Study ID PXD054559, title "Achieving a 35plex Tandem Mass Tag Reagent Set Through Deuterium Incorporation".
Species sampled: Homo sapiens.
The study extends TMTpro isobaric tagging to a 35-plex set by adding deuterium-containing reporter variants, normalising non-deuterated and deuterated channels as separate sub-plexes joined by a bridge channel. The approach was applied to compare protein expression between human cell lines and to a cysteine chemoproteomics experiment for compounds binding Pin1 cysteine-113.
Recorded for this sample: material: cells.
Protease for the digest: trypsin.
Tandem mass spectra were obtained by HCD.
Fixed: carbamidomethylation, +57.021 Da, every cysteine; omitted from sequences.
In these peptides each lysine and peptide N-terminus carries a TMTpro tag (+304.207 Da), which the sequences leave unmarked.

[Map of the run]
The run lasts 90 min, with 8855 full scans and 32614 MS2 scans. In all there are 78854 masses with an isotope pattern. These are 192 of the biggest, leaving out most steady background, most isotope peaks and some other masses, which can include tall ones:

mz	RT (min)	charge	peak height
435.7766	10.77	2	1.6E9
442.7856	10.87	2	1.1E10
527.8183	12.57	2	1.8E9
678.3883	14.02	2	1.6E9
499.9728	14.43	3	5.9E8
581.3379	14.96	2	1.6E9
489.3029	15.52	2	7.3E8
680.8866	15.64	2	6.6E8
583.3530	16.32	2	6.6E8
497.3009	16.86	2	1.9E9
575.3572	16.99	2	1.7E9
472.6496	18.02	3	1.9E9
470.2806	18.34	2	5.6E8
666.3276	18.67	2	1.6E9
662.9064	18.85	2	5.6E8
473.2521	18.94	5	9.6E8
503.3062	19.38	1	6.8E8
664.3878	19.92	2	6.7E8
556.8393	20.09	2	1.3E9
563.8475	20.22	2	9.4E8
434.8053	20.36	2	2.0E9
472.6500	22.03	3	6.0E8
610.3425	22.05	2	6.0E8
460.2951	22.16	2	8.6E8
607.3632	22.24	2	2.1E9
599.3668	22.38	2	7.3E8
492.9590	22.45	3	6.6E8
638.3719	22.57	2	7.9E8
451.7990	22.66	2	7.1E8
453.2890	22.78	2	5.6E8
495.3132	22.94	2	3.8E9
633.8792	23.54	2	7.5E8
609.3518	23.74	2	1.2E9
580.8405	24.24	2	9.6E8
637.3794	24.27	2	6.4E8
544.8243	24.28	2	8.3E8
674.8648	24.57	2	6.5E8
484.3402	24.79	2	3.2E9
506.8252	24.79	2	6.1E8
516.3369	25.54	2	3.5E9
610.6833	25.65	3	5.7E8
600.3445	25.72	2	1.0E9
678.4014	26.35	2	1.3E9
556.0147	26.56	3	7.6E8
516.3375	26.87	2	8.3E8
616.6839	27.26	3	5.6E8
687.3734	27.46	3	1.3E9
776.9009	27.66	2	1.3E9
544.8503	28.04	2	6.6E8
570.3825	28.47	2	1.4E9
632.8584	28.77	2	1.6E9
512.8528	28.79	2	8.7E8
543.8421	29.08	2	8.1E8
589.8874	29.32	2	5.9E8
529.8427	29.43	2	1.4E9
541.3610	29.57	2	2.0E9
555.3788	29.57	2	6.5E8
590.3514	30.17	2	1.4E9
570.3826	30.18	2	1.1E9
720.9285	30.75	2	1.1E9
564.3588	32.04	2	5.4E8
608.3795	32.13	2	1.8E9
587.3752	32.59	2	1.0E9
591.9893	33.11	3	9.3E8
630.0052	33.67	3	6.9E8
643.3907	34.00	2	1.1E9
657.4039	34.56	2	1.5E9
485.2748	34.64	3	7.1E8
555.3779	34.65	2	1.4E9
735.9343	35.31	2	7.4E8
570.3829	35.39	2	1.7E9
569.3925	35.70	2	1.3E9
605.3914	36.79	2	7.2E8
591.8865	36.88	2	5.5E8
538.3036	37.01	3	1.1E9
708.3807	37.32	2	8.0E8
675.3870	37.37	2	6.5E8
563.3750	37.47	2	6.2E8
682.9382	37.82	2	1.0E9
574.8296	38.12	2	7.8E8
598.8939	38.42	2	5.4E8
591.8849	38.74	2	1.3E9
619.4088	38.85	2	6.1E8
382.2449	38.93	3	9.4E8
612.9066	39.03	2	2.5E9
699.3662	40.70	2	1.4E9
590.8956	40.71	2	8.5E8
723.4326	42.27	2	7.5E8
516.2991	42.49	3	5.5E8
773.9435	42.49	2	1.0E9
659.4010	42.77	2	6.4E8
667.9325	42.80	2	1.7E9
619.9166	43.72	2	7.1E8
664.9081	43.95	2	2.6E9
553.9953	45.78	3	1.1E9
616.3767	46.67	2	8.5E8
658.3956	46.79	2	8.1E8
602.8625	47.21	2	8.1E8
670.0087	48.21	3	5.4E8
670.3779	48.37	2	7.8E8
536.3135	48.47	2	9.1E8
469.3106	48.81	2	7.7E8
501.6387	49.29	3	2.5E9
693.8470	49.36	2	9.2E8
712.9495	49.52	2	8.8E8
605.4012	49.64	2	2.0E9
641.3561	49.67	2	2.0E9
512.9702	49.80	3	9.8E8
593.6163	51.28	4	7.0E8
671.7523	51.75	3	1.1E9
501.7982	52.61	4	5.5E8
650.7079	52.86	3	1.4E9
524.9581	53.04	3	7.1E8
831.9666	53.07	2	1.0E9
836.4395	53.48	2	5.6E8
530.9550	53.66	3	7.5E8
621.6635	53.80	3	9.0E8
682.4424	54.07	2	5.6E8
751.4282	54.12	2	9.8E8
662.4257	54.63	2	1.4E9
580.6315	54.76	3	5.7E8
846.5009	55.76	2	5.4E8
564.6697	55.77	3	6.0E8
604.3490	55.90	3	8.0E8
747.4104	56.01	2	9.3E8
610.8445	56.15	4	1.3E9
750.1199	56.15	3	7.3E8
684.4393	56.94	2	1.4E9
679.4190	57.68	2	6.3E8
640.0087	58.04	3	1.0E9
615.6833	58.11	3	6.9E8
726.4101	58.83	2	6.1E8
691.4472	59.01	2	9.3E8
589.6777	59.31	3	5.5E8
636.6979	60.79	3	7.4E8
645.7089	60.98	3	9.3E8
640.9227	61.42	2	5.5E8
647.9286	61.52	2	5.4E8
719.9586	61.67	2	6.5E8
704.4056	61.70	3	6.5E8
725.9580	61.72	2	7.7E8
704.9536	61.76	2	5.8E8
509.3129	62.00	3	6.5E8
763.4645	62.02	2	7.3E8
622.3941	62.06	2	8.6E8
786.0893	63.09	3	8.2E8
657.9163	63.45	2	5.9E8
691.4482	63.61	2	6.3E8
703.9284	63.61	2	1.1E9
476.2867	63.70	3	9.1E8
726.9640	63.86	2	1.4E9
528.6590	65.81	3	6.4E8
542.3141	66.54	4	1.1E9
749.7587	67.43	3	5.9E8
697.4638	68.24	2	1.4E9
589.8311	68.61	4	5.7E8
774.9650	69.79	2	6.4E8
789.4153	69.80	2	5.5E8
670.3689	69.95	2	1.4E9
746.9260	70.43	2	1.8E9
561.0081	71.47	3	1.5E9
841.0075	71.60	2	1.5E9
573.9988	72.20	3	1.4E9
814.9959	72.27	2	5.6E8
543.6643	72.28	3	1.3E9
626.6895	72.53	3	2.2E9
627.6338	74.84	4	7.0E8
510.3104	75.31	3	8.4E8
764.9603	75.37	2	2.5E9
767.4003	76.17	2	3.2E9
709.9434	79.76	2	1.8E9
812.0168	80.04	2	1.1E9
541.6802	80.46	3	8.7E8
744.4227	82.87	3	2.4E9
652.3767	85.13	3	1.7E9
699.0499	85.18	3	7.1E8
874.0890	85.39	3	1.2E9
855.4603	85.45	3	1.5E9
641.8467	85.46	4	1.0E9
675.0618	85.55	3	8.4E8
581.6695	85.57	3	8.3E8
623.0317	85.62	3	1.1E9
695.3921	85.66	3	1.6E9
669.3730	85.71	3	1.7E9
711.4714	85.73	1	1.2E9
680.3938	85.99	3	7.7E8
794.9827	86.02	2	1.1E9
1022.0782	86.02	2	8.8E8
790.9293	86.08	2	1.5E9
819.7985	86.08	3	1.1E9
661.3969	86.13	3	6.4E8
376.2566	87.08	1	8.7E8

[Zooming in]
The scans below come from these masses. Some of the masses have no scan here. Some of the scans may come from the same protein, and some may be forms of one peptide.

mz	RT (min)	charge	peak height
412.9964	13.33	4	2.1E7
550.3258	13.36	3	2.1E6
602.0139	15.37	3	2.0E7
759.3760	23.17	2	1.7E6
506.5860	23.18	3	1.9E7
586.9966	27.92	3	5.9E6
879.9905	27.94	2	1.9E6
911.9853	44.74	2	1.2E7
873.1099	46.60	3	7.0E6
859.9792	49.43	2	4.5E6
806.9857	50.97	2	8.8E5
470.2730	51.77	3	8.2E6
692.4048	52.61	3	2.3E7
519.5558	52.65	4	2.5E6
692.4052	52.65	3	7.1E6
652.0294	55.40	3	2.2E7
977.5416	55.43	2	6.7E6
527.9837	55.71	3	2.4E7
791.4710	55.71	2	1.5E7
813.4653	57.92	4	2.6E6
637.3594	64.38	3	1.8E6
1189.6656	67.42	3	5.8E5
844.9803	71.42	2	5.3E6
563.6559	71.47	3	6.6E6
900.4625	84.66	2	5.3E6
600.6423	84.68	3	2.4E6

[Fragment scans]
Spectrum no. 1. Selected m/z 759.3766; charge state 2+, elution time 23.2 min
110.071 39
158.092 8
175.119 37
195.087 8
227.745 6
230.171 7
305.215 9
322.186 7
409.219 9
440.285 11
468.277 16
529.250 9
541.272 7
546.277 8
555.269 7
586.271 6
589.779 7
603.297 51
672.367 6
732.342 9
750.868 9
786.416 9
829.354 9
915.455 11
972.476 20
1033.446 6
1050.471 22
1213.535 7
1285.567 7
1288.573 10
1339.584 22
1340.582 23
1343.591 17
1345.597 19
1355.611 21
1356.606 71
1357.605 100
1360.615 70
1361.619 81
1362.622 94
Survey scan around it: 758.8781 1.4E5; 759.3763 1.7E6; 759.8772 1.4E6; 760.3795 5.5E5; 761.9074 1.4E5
Top hit: YGFNEGHSFR (prob. 99%)
Source protein: Large ribosomal subunit protein uL15m (MRPL15, Q9P015)
Ion assignments: 175.12 y1, 322.19 y2, 409.22 y3, 546.28 y4, 603.30 y5, 732.34 y6, 1050.47 y9, 468.28 b1, 672.37 b3, 786.42 b4, 915.46 b5, 972.48 b6, 555.27 b7^2, 158.09 y1-NH3, 529.25 y4-NH3, 586.27 y5-NH3, 829.35 y7-NH3, 1033.45 y9-NH3, 589.78 b8-H2O^2, 440.29 a1, 750.87 p-NH3^2, 110.07 imm(H), 305.22 cleaved tag

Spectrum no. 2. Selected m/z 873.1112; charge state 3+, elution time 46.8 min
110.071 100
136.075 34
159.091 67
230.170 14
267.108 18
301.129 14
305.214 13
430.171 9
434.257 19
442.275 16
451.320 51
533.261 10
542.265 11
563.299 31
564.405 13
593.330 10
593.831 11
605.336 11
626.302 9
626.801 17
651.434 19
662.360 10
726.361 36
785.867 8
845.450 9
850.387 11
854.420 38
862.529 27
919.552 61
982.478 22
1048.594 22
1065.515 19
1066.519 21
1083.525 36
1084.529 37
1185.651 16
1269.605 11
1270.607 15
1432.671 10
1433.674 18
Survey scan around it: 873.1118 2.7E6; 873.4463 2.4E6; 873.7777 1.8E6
Top hit: EEYQQTWYHEGPNSLK (prob. 99%)
Source protein: U4/U6 small nuclear ribonucleoprotein Prp4 (PRPF4, O43172)
Ion assignments: 451.32 y1, 564.41 y2, 651.43 y3, 862.53 y5, 919.55 y6, 1048.59 y7, 1185.65 y8, 593.33 y8^2, 434.26 b1, 563.30 b2, 726.36 b3, 854.42 b4, 982.48 b5, 1083.53 b6, 1269.61 b7, 1432.67 b8, 1065.52 b6-H2O, 267.11 int. HE, 301.13 int. YH, 430.17 int. YHE, 110.07 imm(H), 136.08 imm(Y), 159.09 imm(W), 305.21 cleaved tag, 593.83 y8^2 iso1, 1066.52 b6-H2O iso1, 1084.53 b6 iso1, 1270.61 b7 iso1

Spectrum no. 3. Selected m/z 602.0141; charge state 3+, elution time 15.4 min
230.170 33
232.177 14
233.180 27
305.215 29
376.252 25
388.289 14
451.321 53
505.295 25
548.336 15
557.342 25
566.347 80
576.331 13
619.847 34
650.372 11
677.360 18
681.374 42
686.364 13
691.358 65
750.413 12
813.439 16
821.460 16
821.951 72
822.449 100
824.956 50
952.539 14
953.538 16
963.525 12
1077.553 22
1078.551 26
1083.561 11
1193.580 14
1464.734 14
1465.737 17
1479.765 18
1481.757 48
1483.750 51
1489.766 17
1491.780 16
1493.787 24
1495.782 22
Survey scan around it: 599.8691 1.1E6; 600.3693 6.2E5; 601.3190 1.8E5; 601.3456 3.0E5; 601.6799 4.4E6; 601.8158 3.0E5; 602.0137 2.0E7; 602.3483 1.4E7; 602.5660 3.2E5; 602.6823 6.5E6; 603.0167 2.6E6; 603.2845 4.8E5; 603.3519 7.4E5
Top hit: EAWDKDK (prob. 70%); or EAWKDDK (prob. 15%)
These differ by one swap of neighbours.
Source protein: Nebulin (NEB, P20929), if the peptide is right
Ion assignments (best match): 451.32 y1, 566.35 y2, 557.34 y4^2, 650.37 y5^2, 505.30 b2, 619.85 b5^2, 677.36 b6^2, 548.34 y2-H2O, 305.22 cleaved tag

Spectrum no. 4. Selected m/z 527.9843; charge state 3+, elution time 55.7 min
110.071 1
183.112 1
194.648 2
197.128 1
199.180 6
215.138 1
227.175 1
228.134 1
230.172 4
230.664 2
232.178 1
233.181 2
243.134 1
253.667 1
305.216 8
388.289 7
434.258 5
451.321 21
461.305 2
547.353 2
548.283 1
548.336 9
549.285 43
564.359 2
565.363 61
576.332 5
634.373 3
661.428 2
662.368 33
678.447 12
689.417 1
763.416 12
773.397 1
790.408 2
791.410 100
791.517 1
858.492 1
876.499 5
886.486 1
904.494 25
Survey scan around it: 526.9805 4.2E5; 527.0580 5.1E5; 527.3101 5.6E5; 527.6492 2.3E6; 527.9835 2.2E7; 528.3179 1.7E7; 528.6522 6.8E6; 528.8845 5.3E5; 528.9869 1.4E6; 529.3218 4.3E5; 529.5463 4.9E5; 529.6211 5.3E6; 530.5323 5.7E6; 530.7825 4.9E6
Top hit: EDLELINK (prob. 99%)
Source protein: Mevalonate kinase (MVK, Q03426)
Ion assignments: 451.32 y1, 565.36 y2, 678.45 y3, 434.26 b1, 549.29 b2, 662.37 b3, 791.41 b4, 904.49 b5, 547.35 y2-H2O, 548.34 y2-NH3, 773.40 b4-H2O, 886.49 b5-H2O, 634.37 a3, 763.42 a4, 876.50 a5, 199.18 int. LI-CO, 215.14 int. LE-CO, 227.18 int. LI, 228.13 int. IN, 243.13 int. LE, 305.22 cleaved tag

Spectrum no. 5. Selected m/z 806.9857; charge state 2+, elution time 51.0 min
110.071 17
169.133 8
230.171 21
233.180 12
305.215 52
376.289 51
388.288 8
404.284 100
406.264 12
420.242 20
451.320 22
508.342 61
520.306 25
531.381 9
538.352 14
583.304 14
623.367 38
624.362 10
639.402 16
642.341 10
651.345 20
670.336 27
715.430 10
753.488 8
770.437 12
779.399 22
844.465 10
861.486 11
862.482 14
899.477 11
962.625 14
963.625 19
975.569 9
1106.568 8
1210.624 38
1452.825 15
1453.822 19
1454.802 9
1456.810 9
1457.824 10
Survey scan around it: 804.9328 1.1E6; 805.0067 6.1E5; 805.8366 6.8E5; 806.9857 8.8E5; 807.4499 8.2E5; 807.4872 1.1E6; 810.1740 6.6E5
Top hit: TNMPIITSK (prob. 99%)
Source protein: tRNA-splicing endonuclease subunit Sen2 (TSEN2, Q8NCE0)
Ion assignments: 451.32 y1, 538.35 y2, 639.40 y3, 962.63 y6, 406.26 b1, 520.31 b2, 651.35 b3, 861.49 b5, 844.47 b5-NH3, 305.22 cleaved tag

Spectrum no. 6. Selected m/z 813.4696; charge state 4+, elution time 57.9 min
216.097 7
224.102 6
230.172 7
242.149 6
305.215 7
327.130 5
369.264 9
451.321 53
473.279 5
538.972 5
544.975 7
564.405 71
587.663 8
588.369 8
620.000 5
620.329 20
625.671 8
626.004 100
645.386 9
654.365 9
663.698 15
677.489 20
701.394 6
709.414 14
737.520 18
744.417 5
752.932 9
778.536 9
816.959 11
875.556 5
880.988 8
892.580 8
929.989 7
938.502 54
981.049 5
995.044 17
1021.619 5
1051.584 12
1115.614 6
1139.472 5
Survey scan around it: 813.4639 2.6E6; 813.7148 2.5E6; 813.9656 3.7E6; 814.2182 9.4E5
Top hit: KPFGHNQSQQDILQENTILK (prob. 90%)
Source protein: Serine/threonine-protein kinase tousled-like 2 (TLK2, Q86UE8) (or a close relative)
Ion assignments: 451.32 y1, 564.41 y2, 677.49 y3, 778.54 y4, 892.58 y5, 1021.62 y6, 737.52 b1, 369.26 b1^2, 588.37 b5^2, 645.39 b6^2, 709.41 b7^2, 473.28 b7^3, 752.93 b8^2, 816.96 b9^2, 544.98 b9^3, 880.99 b10^2, 587.66 b10^3, 938.50 b11^2, 626.00 b11^3, 995.04 b12^2, 663.70 b12^3, 1051.58 b13^2, 701.39 b13^3, 1115.61 b14^2, 875.56 y5-NH3, 744.42 b8-NH3^2, 929.99 b11-NH3^2, 216.10 int. QS, 242.15 int. LQ, 305.22 cleaved tag

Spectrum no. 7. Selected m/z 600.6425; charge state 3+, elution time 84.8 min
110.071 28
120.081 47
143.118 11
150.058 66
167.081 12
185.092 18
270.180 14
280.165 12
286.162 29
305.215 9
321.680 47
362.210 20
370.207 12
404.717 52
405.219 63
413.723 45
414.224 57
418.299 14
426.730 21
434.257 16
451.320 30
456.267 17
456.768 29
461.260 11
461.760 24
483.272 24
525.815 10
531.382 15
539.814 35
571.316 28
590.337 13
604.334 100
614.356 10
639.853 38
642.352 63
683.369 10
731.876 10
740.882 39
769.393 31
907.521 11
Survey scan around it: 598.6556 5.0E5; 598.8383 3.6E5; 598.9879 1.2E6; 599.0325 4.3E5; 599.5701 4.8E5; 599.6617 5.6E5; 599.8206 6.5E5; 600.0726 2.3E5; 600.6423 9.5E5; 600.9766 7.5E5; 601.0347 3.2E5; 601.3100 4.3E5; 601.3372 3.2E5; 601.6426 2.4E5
Top hit: RFDEILEASDGIM (prob. 99%)
Source protein: Pyruvate kinase PKM (PKM, P14618)
Ion assignments: 150.06 y1, 362.21 b3^2, 426.73 b4^2, 483.27 b5^2, 539.81 b6^2, 604.33 b7^2, 639.85 b8^2, 683.37 b9^2, 740.88 b10^2, 769.39 b11^2, 731.88 b10-H2O^2, 120.08 imm(F), 305.22 cleaved tag

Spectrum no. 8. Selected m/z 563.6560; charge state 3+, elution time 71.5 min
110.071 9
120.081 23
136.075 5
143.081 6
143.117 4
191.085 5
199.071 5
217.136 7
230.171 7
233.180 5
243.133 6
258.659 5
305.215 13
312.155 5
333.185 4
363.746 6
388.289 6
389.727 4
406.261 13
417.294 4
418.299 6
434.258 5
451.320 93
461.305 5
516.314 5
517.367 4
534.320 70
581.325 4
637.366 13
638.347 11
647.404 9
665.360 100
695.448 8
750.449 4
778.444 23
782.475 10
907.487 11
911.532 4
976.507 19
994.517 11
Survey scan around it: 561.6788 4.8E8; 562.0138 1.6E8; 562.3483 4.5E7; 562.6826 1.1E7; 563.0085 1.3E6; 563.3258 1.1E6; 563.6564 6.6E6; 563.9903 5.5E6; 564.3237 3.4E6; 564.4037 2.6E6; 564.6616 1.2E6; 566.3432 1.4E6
Top hit: TQMLESMIK (prob. 99%)
Source protein: Pyruvate kinase PKM (PKM, P14618)
Ion assignments: 451.32 y1, 695.45 y3, 782.48 y4, 406.26 b1, 534.32 b2, 665.36 b3, 778.44 b4, 907.49 b5, 994.52 b6, 516.31 b2-H2O, 976.51 b6-H2O, 637.37 a3, 750.45 a4, 243.13 int. LE, 305.22 cleaved tag

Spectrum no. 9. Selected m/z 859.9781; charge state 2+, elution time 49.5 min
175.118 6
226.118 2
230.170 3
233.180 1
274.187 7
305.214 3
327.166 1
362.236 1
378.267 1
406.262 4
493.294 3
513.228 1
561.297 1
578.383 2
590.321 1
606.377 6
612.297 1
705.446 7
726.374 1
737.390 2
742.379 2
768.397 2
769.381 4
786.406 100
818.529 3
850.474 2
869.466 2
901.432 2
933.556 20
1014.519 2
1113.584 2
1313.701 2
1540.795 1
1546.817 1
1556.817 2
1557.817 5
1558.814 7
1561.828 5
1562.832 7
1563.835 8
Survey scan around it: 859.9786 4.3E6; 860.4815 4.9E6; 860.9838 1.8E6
Top hit: TSLVLDPQTGEVR (prob. 90%)
Source protein: Homeobox protein SIX5 (SIX5, Q8N196)
Ion assignments: 175.12 y1, 274.19 y2, 561.30 y5, 786.41 y7, 901.43 y8, 1014.52 y9, 1113.58 y10, 1313.70 y12, 406.26 b1, 493.29 b2, 606.38 b3, 705.45 b4, 818.53 b5, 933.56 b6, 768.40 y7-H2O, 769.38 y7-NH3, 378.27 a1, 578.38 a3, 226.12 int. PQ, 327.17 int. PQT, 513.23 int. PQTGE, 612.30 int. PQTGEV, 305.21 cleaved tag

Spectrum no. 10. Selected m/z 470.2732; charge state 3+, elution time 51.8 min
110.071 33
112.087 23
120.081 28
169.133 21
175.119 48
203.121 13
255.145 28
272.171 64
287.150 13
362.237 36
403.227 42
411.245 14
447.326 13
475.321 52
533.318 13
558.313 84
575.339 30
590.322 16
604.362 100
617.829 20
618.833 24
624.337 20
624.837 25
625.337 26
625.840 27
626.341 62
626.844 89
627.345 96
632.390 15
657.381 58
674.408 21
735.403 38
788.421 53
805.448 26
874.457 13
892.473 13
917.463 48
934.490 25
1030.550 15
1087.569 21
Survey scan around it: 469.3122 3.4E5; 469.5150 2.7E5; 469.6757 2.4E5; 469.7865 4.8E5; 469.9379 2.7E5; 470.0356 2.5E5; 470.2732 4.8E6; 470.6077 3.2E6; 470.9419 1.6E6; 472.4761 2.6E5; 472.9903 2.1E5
Top hit: GLEMVFRPR (prob. 99%)
Source protein: Autophagy-related protein 2 homolog B (ATG2B, Q96BY7)
Ion assignments: 175.12 y1, 272.17 y2, 575.34 y4, 674.41 y5, 805.45 y6, 403.23 y6^2, 934.49 y7, 362.24 b1, 475.32 b2, 604.36 b3, 735.40 b4, 255.15 y2-NH3, 411.25 y3-NH3, 558.31 y4-NH3, 657.38 y5-NH3, 788.42 y6-NH3, 917.46 y7-NH3, 1030.55 y8-NH3, 447.33 a2, 112.09 imm(R-NH3), 120.08 imm(F)

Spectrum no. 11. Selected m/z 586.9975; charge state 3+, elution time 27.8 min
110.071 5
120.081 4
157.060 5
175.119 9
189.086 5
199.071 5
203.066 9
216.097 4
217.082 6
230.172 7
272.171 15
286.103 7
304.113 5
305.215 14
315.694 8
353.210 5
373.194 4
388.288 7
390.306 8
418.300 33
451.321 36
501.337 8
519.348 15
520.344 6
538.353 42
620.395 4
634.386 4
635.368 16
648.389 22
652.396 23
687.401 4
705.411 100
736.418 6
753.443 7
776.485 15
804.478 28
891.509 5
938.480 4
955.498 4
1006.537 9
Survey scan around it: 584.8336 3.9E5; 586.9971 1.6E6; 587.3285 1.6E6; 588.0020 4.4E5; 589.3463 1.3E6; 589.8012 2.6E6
Top hit: ITEGVSDTNSK (prob. 99%)
Source protein: Ubiquitin-conjugating enzyme E2 variant 3 (UEVLD, Q8IX04)
Ion assignments: 451.32 y1, 538.35 y2, 652.40 y3, 753.44 y4, 955.50 y6, 418.30 b1, 519.35 b2, 648.39 b3, 705.41 b4, 804.48 b5, 891.51 b6, 1006.54 b7, 520.34 y2-H2O, 634.39 y3-H2O, 635.37 y3-NH3, 736.42 y4-NH3, 938.48 y6-NH3, 501.34 b2-H2O, 687.40 b4-H2O, 390.31 a1, 620.40 a3, 776.49 a5, 189.09 int. DT-CO, 199.07 int. DT-H2O, 203.07 int. SD, 216.10 int. TN, 217.08 int. DT, 286.10 int. SDT-H2O, 304.11 int. SDT, 305.22 cleaved tag

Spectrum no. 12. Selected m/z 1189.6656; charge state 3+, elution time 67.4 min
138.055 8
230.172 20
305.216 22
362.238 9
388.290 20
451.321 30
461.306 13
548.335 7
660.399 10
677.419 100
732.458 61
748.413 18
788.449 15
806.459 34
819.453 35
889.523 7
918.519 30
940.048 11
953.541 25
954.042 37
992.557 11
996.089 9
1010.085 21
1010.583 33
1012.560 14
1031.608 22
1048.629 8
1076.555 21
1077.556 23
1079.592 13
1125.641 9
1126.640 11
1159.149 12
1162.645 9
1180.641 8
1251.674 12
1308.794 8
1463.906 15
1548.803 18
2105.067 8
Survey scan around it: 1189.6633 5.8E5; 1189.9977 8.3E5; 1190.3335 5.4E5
Top hit: GVSEAAVLKPSEELPAEATSSVEPEK (prob. 90%)
Source protein: SR-related and CTD-associated factor 4 (SCAF4, O95104)
Ion assignments: 451.32 y1, 677.42 y3, 806.46 y4, 992.56 y6, 1079.59 y7, 1180.64 y8, 1251.67 y9, 1548.80 y12, 362.24 b1, 461.31 b2, 548.34 b3, 748.41 b5, 819.45 b6, 918.52 b7, 1031.61 b8, 1463.91 b9, 732.46 b9^2, 953.54 b13^2, 1010.09 b14^2, 788.45 y4-H2O, 305.22 cleaved tag, 954.04 b13^2 iso1, 1010.58 b14^2 iso1

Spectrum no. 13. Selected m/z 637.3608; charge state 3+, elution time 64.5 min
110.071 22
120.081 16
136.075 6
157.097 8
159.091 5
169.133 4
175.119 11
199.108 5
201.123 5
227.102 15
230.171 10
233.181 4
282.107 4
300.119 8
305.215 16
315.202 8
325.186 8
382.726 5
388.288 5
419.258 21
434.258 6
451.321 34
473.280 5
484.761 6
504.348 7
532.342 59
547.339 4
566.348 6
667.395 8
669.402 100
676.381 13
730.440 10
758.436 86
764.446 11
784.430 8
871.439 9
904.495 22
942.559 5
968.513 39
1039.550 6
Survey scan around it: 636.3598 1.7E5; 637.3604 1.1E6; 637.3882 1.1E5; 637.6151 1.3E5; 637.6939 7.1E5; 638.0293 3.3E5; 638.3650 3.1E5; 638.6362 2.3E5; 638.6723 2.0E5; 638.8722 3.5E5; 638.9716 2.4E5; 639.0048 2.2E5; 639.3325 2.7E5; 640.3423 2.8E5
Top hit: NLPEIAPSDPVQIGR (prob. 99%)
Source protein: Autophagy-related protein 2 homolog B (ATG2B, Q96BY7)
Ion assignments: 175.12 y1, 473.28 y4, 669.40 y6, 784.43 y7, 968.51 y9, 484.76 y9^2, 1039.55 y10, 419.26 b1, 532.34 b2, 758.44 b4, 942.56 b6, 504.35 a2, 730.44 a4, 199.11 int. PE-CO, 227.10 int. PE, 282.11 int. PSD-H2O, 300.12 int. PSD, 325.19 int. PVQ, 305.22 cleaved tag

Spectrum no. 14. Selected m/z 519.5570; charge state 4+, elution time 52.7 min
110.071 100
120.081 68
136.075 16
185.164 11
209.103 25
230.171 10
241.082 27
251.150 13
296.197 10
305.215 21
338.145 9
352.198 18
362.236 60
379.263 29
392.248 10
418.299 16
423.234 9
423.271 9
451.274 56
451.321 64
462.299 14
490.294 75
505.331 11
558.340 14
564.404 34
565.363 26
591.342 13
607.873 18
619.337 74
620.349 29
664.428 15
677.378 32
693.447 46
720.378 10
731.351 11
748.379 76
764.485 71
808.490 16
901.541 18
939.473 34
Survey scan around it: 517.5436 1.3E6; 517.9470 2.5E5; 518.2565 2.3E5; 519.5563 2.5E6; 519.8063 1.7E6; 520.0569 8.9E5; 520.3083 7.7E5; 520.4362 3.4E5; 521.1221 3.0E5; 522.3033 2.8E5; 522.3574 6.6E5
Top hit: GQEEIVTLHAEIK (prob. 99%)
Source protein: Uveal autoantigen with coiled-coil domains and ankyrin repeats (UACA, Q9BZF9)
Ion assignments: 451.32 y1, 564.40 y2, 693.45 y3, 764.49 y4, 901.54 y5, 451.27 y5^2, 558.34 y7^2, 607.87 y8^2, 362.24 b1, 490.29 b2, 619.34 b3, 748.38 b4, 731.35 b4-NH3, 462.30 a2, 591.34 a3, 209.10 int. HA, 251.15 int. LH, 338.15 int. HAE, 352.20 int. TLH, 423.23 int. TLHA, 110.07 imm(H), 305.22 cleaved tag

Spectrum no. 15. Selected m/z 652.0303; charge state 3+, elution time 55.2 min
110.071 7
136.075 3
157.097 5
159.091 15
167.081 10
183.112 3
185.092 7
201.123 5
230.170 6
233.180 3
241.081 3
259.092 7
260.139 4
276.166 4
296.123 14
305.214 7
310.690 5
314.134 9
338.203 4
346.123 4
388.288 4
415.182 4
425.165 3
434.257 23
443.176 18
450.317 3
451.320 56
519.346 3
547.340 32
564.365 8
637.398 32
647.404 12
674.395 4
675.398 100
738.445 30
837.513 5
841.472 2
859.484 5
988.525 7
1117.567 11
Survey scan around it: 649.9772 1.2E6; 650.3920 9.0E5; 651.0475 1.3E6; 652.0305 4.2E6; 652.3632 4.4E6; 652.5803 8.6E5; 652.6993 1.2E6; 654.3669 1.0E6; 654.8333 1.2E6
Top hit: ELQPSEEVTWK (prob. 99%)
Source protein: NADH dehydrogenase [ubiquinone] 1 beta subcomplex subunit 1 (NDUFB1, O75438)
Ion assignments: 451.32 y1, 637.40 y2, 738.45 y3, 837.51 y4, 434.26 b1, 547.34 b2, 675.40 b3, 859.48 b5, 988.53 b6, 1117.57 b7, 310.69 y2-NH3^2, 841.47 b5-H2O, 519.35 a2, 647.40 a3, 157.10 int. PS-CO, 167.08 int. PS-H2O, 183.11 int. VT-H2O, 185.09 int. PS, 201.12 int. VT, 241.08 int. EE-H2O, 259.09 int. EE, 296.12 int. PSE-H2O, 314.13 int. PSE, 346.12 int. SEE, 443.18 int. PSEE, 159.09 imm(W), 305.21 cleaved tag

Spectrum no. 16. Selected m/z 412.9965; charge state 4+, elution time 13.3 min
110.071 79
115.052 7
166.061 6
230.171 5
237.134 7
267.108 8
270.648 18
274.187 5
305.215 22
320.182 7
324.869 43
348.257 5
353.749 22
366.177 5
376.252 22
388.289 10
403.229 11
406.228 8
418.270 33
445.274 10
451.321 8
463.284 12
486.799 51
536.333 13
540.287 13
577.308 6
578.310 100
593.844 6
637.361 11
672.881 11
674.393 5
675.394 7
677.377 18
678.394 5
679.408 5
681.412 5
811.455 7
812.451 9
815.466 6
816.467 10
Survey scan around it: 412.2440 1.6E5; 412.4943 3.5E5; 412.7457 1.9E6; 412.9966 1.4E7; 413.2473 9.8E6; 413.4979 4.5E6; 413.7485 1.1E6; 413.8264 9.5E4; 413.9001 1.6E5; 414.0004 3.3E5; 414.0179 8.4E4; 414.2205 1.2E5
Top hit: ASDVHEVRK (prob. 99%)
Source protein: Pyruvate kinase PKM (PKM, P14618)
Ion assignments: 451.32 y1, 353.75 y3^2, 418.27 y4^2, 486.80 y5^2, 324.87 y5^3, 536.33 y6^2, 593.84 y7^2, 637.36 y8^2, 376.25 b1, 463.28 b2, 578.31 b3, 677.38 b4, 445.27 b2-H2O, 348.26 a1, 237.13 int. VH, 267.11 int. HE, 366.18 int. VHE, 110.07 imm(H), 305.22 cleaved tag

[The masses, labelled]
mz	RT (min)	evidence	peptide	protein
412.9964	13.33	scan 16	ASDVHEVRK	PKM
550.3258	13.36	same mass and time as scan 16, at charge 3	ASDVHEVRK	PKM
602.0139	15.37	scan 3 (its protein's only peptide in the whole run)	EAWDKDK (uncertain)	NEB, if the peptide is right (rests on one peptide)
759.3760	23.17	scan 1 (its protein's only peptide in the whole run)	YGFNEGHSFR	MRPL15 (rests on one peptide)
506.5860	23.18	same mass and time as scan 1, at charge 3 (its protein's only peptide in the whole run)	YGFNEGHSFR	MRPL15 (rests on one peptide)
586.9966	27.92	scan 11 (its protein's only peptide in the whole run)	ITEGVSDTNSK	UEVLD (rests on one peptide)
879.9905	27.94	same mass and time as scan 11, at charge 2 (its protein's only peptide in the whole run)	ITEGVSDTNSK	UEVLD (rests on one peptide)
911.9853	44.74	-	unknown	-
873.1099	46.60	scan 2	EEYQQTWYHEGPNSLK	PRPF4
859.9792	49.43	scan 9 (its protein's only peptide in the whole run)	TSLVLDPQTGEVR	SIX5 (rests on one peptide)
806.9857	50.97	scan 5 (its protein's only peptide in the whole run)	TNMPIITSK	TSEN2 (rests on one peptide)
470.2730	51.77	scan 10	GLEMVFRPR	ATG2B
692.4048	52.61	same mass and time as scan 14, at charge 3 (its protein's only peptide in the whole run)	GQEEIVTLHAEIK	UACA (rests on one peptide)
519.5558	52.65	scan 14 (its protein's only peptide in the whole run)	GQEEIVTLHAEIK	UACA (rests on one peptide)
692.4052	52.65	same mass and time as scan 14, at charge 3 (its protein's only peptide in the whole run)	GQEEIVTLHAEIK	UACA (rests on one peptide)
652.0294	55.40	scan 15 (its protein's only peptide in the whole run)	ELQPSEEVTWK	NDUFB1 (rests on one peptide)
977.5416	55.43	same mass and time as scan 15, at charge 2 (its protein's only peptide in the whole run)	ELQPSEEVTWK	NDUFB1 (rests on one peptide)
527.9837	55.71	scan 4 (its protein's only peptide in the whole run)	EDLELINK	MVK (rests on one peptide)
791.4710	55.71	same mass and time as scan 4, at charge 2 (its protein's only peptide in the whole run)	EDLELINK	MVK (rests on one peptide)
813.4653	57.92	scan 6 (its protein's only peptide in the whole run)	KPFGHNQSQQDILQENTILK	TLK2 (or a close relative) (rests on one peptide)
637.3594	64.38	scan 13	NLPEIAPSDPVQIGR	ATG2B
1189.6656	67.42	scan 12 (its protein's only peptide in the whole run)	GVSEAAVLKPSEELPAEATSSVEPEK	SCAF4 (rests on one peptide)
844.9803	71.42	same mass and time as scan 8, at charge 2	TQMLESMIK	PKM
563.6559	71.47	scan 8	TQMLESMIK	PKM
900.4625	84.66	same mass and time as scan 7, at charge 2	RFDEILEASDGIM	PKM
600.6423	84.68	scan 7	RFDEILEASDGIM	PKM

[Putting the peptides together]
- Scans 7, 8 and 16: 3 peptides of Pyruvate kinase PKM (PKM, P14618). These scans cover residues 248-256, 279-291 and 328-336 of its 531 residues.
- Scans 10 and 13: 2 peptides of Autophagy-related protein 2 homolog B (ATG2B, Q96BY7). These scans cover residues 97-105 and 273-287 of its 2078 residues.